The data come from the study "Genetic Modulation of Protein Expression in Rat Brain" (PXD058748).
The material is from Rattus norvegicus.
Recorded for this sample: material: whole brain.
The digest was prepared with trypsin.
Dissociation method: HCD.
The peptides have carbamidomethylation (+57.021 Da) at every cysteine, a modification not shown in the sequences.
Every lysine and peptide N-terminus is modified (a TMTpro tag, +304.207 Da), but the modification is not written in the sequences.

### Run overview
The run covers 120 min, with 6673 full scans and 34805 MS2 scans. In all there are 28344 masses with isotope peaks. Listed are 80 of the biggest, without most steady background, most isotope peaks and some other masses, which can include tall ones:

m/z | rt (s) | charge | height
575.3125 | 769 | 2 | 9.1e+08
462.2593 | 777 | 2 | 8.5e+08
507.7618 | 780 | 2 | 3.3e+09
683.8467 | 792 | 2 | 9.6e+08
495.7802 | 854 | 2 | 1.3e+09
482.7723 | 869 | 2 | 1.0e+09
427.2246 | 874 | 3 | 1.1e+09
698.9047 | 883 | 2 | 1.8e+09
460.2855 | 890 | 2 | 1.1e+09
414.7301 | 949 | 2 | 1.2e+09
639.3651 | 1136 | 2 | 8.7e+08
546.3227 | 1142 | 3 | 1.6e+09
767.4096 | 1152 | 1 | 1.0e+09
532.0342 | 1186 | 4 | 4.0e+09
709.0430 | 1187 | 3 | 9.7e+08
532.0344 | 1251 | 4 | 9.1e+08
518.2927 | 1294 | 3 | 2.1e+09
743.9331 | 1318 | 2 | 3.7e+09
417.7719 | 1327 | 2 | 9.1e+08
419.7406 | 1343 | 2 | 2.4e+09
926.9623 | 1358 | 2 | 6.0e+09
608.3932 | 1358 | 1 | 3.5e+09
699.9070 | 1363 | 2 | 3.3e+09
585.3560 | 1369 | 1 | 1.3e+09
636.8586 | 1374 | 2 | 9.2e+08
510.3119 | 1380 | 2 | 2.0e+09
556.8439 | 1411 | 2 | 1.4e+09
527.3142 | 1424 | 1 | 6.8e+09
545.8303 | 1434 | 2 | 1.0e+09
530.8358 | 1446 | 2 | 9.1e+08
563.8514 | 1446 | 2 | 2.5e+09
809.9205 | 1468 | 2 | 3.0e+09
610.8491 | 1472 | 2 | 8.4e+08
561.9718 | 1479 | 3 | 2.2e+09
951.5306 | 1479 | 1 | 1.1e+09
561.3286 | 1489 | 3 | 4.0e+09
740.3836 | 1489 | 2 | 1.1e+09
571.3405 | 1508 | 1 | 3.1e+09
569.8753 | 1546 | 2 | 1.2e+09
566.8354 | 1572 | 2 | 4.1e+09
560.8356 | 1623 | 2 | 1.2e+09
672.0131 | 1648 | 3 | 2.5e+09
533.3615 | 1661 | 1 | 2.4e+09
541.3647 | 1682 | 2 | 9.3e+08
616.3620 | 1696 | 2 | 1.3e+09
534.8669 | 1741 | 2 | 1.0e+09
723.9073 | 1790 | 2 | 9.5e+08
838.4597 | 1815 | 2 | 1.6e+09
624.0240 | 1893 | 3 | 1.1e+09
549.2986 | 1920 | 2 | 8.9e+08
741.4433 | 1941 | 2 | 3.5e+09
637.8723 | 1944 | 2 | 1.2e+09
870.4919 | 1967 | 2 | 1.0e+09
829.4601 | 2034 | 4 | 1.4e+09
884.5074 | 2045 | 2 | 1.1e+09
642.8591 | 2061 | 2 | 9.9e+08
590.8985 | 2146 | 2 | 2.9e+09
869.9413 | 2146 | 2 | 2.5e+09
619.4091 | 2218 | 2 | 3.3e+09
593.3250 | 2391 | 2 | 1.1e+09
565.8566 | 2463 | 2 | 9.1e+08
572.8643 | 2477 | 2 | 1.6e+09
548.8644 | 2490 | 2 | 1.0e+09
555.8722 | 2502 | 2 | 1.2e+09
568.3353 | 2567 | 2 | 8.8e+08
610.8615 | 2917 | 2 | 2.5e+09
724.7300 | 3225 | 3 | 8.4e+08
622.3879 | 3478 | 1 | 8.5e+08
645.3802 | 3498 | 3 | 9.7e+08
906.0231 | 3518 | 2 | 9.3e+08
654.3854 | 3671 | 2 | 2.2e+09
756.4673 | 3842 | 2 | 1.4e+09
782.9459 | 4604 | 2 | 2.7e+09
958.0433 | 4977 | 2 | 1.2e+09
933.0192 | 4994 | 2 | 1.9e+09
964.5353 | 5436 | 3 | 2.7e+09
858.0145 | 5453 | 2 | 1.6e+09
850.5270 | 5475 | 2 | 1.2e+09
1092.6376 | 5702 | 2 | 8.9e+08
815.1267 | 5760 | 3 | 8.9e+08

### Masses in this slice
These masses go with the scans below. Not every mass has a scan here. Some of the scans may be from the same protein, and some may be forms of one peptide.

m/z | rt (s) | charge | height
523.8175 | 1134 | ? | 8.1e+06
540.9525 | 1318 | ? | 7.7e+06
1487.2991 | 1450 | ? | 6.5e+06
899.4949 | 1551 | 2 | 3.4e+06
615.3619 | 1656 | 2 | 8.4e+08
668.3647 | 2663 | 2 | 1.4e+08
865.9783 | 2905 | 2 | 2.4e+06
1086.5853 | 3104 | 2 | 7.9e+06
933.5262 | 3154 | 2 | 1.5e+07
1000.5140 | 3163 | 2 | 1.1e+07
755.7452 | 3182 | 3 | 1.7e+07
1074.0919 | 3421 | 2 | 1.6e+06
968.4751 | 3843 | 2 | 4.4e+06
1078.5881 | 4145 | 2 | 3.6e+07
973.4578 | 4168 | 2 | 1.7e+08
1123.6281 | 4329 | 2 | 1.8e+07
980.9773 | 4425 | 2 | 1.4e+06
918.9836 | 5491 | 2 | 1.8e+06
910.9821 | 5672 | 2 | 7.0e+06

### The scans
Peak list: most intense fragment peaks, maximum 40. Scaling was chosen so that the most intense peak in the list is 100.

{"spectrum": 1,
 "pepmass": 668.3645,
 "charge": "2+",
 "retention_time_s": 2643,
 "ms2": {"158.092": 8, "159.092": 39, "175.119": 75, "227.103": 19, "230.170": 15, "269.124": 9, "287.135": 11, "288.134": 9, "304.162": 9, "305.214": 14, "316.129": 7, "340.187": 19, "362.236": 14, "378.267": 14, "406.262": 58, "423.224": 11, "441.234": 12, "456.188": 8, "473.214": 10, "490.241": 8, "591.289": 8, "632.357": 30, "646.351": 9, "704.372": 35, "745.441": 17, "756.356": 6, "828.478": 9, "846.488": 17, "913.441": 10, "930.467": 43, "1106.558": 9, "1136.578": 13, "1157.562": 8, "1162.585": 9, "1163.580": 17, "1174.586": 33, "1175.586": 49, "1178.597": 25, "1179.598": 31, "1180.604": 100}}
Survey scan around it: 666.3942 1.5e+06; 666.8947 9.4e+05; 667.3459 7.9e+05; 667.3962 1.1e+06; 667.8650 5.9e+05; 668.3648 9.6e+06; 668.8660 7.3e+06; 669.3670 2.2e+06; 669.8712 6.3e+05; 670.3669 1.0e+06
Proposed peptide: TPELTWER 99%
Source protein: Adenosylhomocysteinase-like 2 (Ahcyl2, A0A8I6ABA9)
Peak identities:
158.092,y1-NH3
159.092,Imm-W
175.119,y1
227.103,internal-PE
287.135,y2-NH3
288.134,internal-TW
304.162,y2
305.214,tag ion
316.129,internal-WE
340.187,internal-PEL
378.267,a1
406.262,b1
441.234,internal-PELT
473.214,y3-NH3
490.241,y3
591.289,y4
632.357,b3
704.372,y5
745.441,b4
756.356,internal-PELTWE
828.478,b5-H2O
846.488,b5
913.441,y7-NH3
930.467,y7

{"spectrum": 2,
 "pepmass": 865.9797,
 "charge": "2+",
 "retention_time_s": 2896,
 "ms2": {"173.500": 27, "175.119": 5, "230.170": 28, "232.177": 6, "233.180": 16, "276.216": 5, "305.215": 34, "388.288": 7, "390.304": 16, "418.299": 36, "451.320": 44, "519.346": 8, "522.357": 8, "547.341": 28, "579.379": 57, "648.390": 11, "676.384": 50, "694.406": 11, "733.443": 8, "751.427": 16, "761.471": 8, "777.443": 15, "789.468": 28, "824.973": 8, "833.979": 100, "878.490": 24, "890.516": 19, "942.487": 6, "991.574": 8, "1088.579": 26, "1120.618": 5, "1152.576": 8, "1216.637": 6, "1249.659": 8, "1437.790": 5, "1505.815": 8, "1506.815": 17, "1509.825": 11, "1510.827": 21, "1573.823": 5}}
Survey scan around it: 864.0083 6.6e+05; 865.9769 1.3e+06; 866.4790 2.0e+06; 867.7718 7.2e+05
Proposed peptide: LEEITM(+15.99)DGAK 99%
Source protein: Nucleolar protein 56 (Nop56, F7FCF9)
Peak identities:
305.215,tag ion
390.304,a1
418.299,b1
451.320,y1
519.346,a2
522.357,y2
547.341,b2
579.379,y3
648.390,a3
676.384,b3
694.406,y4
761.471,a4
777.443,y5-CH4SO
789.468,b4
833.979,prec-CH4SO(2+)
878.490,y6-CH4SO
890.516,b5
942.487,y6
991.574,y7-CH4SO
1088.579,b7-CH4SO
1120.618,y8-CH4SO
1152.576,b7
1216.637,b9-CH4SO
1249.659,y9-CH4SO

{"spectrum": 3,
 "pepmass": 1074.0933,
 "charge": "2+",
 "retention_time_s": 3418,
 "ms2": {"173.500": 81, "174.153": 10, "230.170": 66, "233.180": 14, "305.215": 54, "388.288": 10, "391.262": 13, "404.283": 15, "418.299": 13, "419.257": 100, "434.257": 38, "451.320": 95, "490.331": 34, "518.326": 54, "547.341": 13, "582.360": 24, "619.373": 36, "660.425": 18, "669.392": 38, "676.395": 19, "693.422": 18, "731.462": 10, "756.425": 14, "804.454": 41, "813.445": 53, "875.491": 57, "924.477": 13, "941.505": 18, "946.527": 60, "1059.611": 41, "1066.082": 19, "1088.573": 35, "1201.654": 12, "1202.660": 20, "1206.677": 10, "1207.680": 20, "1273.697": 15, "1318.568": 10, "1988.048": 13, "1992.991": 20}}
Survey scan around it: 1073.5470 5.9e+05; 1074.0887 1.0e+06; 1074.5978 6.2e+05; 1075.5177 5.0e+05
Proposed peptide: NVTGQAALFQGSSMK 99%
Source protein: Phosphatase and actin regulator 3 (Phactr3, Q6RFY2)
Peak identities:
305.215,tag ion
391.262,a1
419.257,b1
451.320,y1
490.331,a2
518.326,b2
582.360,y2
619.373,b3
669.392,y3
676.395,b4
756.425,y4
804.454,b5
813.445,y5
875.491,b6
924.477,y6-NH3
941.505,y6
946.527,b7
1059.611,b8
1088.573,y7
1201.654,y8
1206.677,b9

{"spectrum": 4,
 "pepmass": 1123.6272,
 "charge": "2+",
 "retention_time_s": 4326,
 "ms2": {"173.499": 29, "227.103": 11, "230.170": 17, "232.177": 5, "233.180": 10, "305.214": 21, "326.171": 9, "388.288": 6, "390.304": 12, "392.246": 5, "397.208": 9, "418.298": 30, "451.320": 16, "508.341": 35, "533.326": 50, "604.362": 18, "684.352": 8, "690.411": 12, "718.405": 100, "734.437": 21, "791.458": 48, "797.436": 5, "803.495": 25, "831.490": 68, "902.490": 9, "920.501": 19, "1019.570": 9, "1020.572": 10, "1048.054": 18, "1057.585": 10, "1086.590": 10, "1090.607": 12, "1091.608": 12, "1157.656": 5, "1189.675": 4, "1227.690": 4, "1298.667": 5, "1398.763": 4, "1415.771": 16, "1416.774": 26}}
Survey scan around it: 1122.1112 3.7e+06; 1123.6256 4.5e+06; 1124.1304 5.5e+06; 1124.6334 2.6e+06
Proposed peptide: LDANIPEVAVEGPEGK 99%
Source protein: AHNAK nucleoprotein (Ahnak, A0ABK0LFP9)
Peak identities:
227.103,internal-PE
305.214,tag ion
326.171,internal-PEV
390.304,a1
397.208,internal-PEVA
418.298,b1
451.320,y1
508.341,y2
533.326,b2
604.362,b3
690.411,a4
718.405,b4
734.437,y4
791.458,y5
803.495,a5
831.490,b5
902.490,y6-H2O
920.501,y6
1019.570,y7
1020.572,y7 13C
1057.585,b7
1090.607,y8
1091.608,y8 13C
1189.675,y9
1227.690,b9
1415.771,y11
1416.774,y11 13C

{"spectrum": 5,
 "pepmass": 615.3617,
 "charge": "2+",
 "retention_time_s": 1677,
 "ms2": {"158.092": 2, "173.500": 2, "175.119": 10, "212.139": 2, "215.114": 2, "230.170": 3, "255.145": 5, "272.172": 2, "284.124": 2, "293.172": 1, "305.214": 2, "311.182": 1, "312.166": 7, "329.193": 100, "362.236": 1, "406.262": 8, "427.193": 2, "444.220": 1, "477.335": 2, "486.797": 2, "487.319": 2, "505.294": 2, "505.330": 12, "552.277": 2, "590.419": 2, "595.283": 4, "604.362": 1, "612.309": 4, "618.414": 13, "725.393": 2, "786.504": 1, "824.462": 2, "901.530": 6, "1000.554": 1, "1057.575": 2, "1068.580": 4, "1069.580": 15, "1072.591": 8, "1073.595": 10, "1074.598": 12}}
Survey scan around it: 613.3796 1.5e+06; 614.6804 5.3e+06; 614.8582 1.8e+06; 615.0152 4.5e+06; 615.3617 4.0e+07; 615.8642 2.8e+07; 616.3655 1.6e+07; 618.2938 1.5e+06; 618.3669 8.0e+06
Proposed peptide: TVLPADGPR 99%
Source protein: Serotransferrin (Tf, P12346)
Peak identities:
158.092,y1-NH3
175.119,y1
255.145,y2-NH3
272.172,y2
284.124,internal-PAD
305.214,tag ion
311.182,y3-H2O
312.166,y3-NH3
329.193,y3
406.262,b1
427.193,y4-NH3
444.220,y4
477.335,a2
487.319,b2-H2O
505.330,b2
590.419,a3
595.283,y6-NH3
612.309,y6
618.414,b3
725.393,y7
786.504,b5
824.462,y8
901.530,b6

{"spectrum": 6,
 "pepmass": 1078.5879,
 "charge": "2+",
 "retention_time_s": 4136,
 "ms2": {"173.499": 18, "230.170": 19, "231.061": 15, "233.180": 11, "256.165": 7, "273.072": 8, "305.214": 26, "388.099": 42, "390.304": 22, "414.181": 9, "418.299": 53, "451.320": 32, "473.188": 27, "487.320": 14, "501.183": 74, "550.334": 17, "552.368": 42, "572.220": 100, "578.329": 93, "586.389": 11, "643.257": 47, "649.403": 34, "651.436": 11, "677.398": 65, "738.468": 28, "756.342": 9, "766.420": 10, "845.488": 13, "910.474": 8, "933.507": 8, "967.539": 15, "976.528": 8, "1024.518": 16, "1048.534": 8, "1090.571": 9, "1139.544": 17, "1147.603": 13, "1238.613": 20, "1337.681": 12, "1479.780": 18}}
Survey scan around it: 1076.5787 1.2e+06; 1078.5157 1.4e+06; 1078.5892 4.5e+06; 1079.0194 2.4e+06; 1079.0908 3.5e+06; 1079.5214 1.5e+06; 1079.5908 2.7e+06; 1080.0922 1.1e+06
Proposed peptide: LCVPAMNVNDSVTK 99%
Source protein: Adenosylhomocysteinase-like 2 (Ahcyl2, A0A8I6ABA9)
Peak identities:
305.214,tag ion
390.304,a1
414.181,internal-PAMN
418.299,b1
451.320,y1
550.334,a2
552.368,y2
578.329,b2
649.403,a3
651.436,y3
677.398,b3
738.468,y4
845.488,b5
967.539,y6
976.528,b6
1090.571,b7
1479.780,y11

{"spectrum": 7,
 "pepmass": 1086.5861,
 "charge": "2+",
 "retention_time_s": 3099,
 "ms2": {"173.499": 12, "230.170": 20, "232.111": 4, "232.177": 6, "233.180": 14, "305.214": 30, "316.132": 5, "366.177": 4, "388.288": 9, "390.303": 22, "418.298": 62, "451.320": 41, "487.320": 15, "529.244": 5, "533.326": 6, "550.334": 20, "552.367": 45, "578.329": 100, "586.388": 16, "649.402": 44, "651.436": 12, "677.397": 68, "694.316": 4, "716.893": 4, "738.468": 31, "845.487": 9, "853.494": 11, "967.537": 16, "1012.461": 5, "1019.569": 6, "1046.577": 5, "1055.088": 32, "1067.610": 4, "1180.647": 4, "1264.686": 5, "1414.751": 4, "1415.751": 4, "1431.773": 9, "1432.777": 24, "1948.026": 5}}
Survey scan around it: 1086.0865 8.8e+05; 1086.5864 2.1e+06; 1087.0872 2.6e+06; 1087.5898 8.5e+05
Against scan 6, the neutral mass is about 16.00 Da heavier. The peaks in common include scan 6's b2, b3, b5, y1, y2, y3, y4 and y6.
Proposed peptide: LCVPAM(+15.99)NVNDSVTK 99%
Source protein: Adenosylhomocysteinase-like 2 (Ahcyl2, A0A8I6ABA9)
Peak identities:
305.214,tag ion
316.132,internal-PAM(+15.99)
390.303,a1
418.298,b1
451.320,y1
529.244,internal-PAM(+15.99)NV
550.334,a2
552.367,y2
578.329,b2
649.402,a3
651.436,y3
677.397,b3
738.468,y4
845.487,b5
853.494,y5
967.537,y6
1180.647,y8
1431.773,y11-CH4SO

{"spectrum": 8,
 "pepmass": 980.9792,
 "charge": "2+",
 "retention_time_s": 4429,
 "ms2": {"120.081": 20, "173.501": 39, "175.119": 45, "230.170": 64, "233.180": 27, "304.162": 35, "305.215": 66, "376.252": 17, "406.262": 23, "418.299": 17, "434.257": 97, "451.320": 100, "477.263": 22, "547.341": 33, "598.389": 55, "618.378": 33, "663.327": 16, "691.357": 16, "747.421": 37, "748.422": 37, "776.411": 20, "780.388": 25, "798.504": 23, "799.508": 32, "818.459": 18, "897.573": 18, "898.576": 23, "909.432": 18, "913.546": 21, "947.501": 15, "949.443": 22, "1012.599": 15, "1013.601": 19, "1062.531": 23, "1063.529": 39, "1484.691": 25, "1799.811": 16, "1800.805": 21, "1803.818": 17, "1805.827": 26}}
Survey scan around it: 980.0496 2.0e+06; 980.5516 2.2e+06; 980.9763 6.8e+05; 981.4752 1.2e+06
Proposed peptide: GDEGIFEESFIEER 99%
Source protein: a variant or close relative of Sorting nexin-3 (Snx3, Q5U211)
Peak identities:
120.081,Imm-F
175.119,y1
304.162,y2
305.215,tag ion
477.263,b2
663.327,b4
776.411,b5
780.388,y6
909.432,y7
1484.691,y12
Another precursor seems to contribute: ELAEAEDVSIFK, charge 2, m/z 980.05; its peaks: y1 451.320, b2 547.341, y2 598.389, b3 618.378, b4 747.421, y4 798.504, b5 818.459, y5 897.573, b6 947.501, y6 1012.599, b7 1062.531

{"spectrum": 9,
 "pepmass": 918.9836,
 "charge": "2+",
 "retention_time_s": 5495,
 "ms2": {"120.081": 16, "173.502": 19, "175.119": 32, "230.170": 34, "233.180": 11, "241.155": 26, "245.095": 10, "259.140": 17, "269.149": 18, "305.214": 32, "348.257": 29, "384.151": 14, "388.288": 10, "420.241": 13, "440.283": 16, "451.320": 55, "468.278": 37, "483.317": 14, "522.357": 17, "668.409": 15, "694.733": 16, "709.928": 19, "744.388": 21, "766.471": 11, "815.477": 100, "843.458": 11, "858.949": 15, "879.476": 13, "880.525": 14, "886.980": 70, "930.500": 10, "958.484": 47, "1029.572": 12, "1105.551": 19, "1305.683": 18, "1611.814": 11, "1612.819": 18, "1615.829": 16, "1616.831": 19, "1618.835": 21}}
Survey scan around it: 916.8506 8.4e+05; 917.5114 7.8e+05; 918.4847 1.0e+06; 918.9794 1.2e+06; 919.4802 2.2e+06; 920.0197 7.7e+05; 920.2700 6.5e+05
Proposed peptide: YFEVDFPM(+15.99)IVTR 99%
Source protein: Leucine carboxyl methyltransferase 1 (Lcmt1, Q6P4Z6)
Peak identities:
120.081,Imm-F
175.119,y1
259.140,y2-NH3
305.214,tag ion
440.283,a1
468.278,b1
668.409,y6-CH4SO
744.388,b3
815.477,y7-CH4SO
843.458,b4
879.476,y7
886.980,prec-CH4SO(2+)
930.500,y8-CH4SO
958.484,b5
1029.572,y9-CH4SO
1105.551,b6
1305.683,y11-CH4SO

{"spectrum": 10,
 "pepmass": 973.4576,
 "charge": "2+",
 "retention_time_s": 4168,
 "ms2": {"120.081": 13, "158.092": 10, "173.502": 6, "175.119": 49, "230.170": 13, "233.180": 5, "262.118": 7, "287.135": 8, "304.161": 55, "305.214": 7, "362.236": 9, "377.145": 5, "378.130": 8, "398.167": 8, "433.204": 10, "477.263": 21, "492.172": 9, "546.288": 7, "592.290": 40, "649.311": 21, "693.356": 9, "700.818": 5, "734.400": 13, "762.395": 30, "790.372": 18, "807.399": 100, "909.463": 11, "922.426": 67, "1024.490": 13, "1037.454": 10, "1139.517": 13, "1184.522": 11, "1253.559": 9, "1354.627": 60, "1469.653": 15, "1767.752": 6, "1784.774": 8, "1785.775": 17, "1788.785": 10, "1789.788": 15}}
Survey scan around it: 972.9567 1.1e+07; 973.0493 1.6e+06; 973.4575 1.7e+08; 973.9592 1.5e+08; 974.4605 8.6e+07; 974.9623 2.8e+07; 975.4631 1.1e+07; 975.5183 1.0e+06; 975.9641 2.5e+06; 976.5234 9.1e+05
Proposed peptide: GDDGIFDDNFIEER 99%
Source protein: Sorting nexin-3 (Snx3, Q5U211)
Peak identities:
120.081,Imm-F
158.092,y1-NH3
175.119,y1
262.118,internal-NF
287.135,y2-NH3
304.161,y2
305.214,tag ion
362.236,b1
377.145,internal-DNF
378.130,internal-FDD
433.204,y3
477.263,b2
492.172,internal-FDDN
546.288,y4
592.290,b3
649.311,b4
693.356,y5
734.400,a5
762.395,b5
790.372,y6-NH3
807.399,y6
909.463,b6
922.426,y7
1024.490,b7
1037.454,y8
1139.517,b8
1184.522,y9
1253.559,b9
1354.627,y11
1469.653,y12

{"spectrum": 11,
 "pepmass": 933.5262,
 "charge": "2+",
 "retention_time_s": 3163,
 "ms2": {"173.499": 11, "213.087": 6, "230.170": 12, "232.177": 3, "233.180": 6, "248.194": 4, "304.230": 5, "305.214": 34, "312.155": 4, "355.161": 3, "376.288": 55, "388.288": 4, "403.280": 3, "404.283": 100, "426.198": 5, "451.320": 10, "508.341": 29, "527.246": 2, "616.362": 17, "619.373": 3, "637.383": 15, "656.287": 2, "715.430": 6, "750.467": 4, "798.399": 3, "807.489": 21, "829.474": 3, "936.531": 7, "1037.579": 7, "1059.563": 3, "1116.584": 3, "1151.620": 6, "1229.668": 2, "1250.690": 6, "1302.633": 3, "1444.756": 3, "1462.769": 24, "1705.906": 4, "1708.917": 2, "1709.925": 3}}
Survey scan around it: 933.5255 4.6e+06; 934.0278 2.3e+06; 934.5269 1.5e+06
Proposed peptide: VPDVNTEGLEGK 99%
Source protein: AHNAK nucleoprotein (Ahnak, A0ABK0LFP9)
Peak identities:
213.087,internal-PD
305.214,tag ion
312.155,internal-PDV
376.288,a1
404.283,b1
426.198,internal-PDVN
451.320,y1
508.341,y2
527.246,internal-PDVNT
616.362,b3
619.373,y3-H2O
637.383,y3
656.287,internal-PDVNTE
715.430,b4
750.467,y4
807.489,y5
829.474,b5
936.531,y6
1037.579,y7
1059.563,b7
1116.584,b8
1151.620,y8
1229.668,b9
1250.690,y9
1444.756,y11-H2O
1462.769,y11

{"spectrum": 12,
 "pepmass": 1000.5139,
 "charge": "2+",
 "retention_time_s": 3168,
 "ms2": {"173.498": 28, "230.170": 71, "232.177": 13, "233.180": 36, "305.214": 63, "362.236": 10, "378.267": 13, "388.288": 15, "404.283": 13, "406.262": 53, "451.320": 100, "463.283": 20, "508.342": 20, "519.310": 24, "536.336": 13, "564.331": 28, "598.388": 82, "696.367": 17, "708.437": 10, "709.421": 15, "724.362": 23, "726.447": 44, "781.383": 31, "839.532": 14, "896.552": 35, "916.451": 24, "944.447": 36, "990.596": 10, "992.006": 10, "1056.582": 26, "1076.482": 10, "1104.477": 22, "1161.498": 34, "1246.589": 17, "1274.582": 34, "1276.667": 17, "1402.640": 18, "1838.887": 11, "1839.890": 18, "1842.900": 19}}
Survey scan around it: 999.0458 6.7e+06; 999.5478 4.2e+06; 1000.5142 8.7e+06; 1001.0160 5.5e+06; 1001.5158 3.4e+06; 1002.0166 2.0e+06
Proposed peptide: TGTCGYCGLQFK 99%
Source protein: NADH dehydrogenase [ubiquinone] iron-sulfur protein 6, mitochondrial (Ndufs6, M0RAX2)
Peak identities:
305.214,tag ion
378.267,a1
406.262,b1
451.320,y1
463.283,b2
536.336,a3
564.331,b3
598.388,y2
696.367,a4
708.437,y3-H2O
709.421,y3-NH3
724.362,b4
726.447,y3
781.383,b5
839.532,y4
896.552,y5
916.451,a6
944.447,b6
992.006,prec-NH3(2+)
1056.582,y6
1076.482,a7
1104.477,b7
1161.498,b8
1246.589,a9
1274.582,b9
1276.667,y8
1402.640,b10

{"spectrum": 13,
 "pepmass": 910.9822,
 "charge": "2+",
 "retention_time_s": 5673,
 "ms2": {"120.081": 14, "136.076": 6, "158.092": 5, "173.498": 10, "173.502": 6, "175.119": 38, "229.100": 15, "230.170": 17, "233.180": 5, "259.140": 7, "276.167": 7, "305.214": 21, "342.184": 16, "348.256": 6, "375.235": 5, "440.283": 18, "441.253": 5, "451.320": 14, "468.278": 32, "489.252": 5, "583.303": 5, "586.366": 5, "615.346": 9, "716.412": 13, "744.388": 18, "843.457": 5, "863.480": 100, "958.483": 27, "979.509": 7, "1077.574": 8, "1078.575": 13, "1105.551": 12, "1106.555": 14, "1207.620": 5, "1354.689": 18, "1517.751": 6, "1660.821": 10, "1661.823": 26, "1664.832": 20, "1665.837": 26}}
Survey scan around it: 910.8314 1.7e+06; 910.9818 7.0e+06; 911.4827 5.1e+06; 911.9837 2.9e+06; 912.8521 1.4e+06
Against scan 9, this peptide measures about 16.00 Da lighter. Shared peaks include scan 9's b1, b3, b4, b5, b6 and y1. Moved by the same mass: that scan's y7 to 863.480.
Proposed peptide: YFEVDFPMIVTR 99%
Source protein: Leucine carboxyl methyltransferase 1 (Lcmt1, Q6P4Z6)
Peak identities:
120.081,Imm-F
136.076,Imm-Y
158.092,y1-NH3
175.119,y1
229.100,internal-PM
259.140,y2-NH3
276.167,y2
305.214,tag ion
342.184,internal-PMI
375.235,y3
440.283,a1
441.253,internal-PMIV
468.278,b1
489.252,internal-FPMI
615.346,b2
716.412,y6
744.388,b3
843.457,b4
863.480,y7
958.483,b5
1077.574,y9
1105.551,b6
1106.555,b6 13C

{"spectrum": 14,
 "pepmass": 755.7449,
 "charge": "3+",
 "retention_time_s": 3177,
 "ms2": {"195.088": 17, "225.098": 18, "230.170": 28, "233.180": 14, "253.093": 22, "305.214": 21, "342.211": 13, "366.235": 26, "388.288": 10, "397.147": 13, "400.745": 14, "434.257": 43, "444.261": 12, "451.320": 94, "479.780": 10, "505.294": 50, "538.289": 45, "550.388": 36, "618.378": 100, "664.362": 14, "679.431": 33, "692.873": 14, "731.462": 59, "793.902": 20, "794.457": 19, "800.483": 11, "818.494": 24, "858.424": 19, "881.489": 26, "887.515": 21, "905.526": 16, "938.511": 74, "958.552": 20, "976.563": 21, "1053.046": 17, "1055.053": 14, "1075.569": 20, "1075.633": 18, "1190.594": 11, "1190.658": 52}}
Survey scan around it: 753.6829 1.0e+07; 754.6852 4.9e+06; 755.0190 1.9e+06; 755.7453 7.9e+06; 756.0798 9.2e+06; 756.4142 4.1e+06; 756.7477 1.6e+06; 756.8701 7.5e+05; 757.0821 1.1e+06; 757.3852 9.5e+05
Proposed peptide: EALLSSAVDHGSDEVK 99%
Source protein: T-complex protein 1 subunit beta (Cct2, Q5XIM9)
Peak identities:
195.088,internal-HG
225.098,internal-DH-CO
253.093,internal-DH
305.214,tag ion
397.147,internal-DHGS
434.257,b1
451.320,y1
505.294,b2
538.289,y7(2+)
550.388,y2
618.378,b3
664.362,b10(2+)
679.431,y3
692.873,b11(2+)
731.462,b4
793.902,b13(2+)
794.457,y4
800.483,b5-H2O
818.494,b5
858.424,b14(2+)
881.489,y5
887.515,b6-H2O
905.526,b6
938.511,y6
958.552,b7-H2O
976.563,b7
1075.569,y7
1075.633,b8
1190.594,y8
1190.658,b9

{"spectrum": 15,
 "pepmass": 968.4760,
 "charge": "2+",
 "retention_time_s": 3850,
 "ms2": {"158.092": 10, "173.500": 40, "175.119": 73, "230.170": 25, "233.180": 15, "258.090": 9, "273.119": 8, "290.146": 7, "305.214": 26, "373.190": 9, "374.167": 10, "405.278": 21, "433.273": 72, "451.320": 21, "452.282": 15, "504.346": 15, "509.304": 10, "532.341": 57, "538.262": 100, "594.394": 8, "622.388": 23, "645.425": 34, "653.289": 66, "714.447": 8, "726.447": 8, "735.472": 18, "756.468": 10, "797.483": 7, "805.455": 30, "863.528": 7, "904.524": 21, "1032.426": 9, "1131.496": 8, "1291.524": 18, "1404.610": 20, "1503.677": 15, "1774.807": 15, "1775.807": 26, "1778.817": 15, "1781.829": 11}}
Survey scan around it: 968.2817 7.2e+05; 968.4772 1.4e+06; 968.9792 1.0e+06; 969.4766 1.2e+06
Proposed peptide: QVICVYTDDFTDR 99%
Source protein: UPF0696 protein C11orf68 homolog (Bles03, Q566Q8)
Peak identities:
158.092,y1-NH3
175.119,y1
273.119,y2-NH3
290.146,y2
305.214,tag ion
373.190,internal-VIC
374.167,y3-NH3
405.278,a1
433.273,b1
504.346,a2
532.341,b2
538.262,y4
645.425,b3
653.289,y5
805.455,b4
904.524,b5
1032.426,y8
1131.496,y9
1291.524,y10
1404.610,y11
1503.677,y12

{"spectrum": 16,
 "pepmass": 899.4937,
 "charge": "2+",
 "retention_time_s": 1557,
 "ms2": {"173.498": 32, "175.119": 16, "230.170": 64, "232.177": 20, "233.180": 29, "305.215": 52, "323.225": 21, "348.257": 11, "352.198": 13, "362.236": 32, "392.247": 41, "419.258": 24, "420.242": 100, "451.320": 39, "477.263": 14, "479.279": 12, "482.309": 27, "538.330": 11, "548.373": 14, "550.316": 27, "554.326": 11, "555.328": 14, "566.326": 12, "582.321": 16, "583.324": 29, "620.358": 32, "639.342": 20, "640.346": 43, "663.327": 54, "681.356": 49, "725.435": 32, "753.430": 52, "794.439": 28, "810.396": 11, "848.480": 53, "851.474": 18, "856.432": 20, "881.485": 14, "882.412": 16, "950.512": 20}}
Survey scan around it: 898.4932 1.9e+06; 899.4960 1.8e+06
Proposed peptide: SIDTQTPGGADK 90%
Source protein: Family with sequence similarity 117, member B (Fam117b, F1M8D5)
Peak identities:
305.215,tag ion
392.247,b1
451.320,y1
620.358,b3
848.480,y6
950.512,b6

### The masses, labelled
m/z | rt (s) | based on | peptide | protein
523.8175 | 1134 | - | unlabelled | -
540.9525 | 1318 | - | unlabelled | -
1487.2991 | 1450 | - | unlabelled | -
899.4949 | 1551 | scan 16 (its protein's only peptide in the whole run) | SIDTQTPGGADK | Fam117b (rests on one peptide)
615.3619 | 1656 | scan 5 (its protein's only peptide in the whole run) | TVLPADGPR | Tf (rests on one peptide)
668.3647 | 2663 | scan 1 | TPELTWER | Ahcyl2
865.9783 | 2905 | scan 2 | LEEITM(+15.99)DGAK | Nop56
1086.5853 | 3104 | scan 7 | LCVPAM(+15.99)NVNDSVTK | Ahcyl2
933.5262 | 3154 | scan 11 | VPDVNTEGLEGK | Ahnak
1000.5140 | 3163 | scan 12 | TGTCGYCGLQFK | Ndufs6
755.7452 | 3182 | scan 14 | EALLSSAVDHGSDEVK | Cct2
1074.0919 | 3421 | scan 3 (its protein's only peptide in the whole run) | NVTGQAALFQGSSMK | Phactr3 (rests on one peptide)
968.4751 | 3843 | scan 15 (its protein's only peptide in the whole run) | QVICVYTDDFTDR | Bles03 (rests on one peptide)
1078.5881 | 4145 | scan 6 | LCVPAMNVNDSVTK | Ahcyl2
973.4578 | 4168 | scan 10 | GDDGIFDDNFIEER | Snx3
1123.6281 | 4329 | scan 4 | LDANIPEVAVEGPEGK | Ahnak
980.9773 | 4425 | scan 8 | GDEGIFEESFIEER | a variant or close relative of Snx3
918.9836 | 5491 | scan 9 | YFEVDFPM(+15.99)IVTR | Lcmt1
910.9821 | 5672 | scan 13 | YFEVDFPMIVTR | Lcmt1

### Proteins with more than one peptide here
- Scans 1, 6 and 7: 2 peptides of Adenosylhomocysteinase-like 2 (Ahcyl2, A0A8I6ABA9). These scans cover residues 390-403 and 530-537 of its 649 residues.
- Scans 4 and 11: 2 peptides of AHNAK nucleoprotein (Ahnak, A0ABK0LFP9). These scans cover residues 947-958 and 2172-2187 of its 5678 residues.
- Scans 8 and 10: 2 peptides of Sorting nexin-3 (Snx3, Q5U211) or of its close relatives.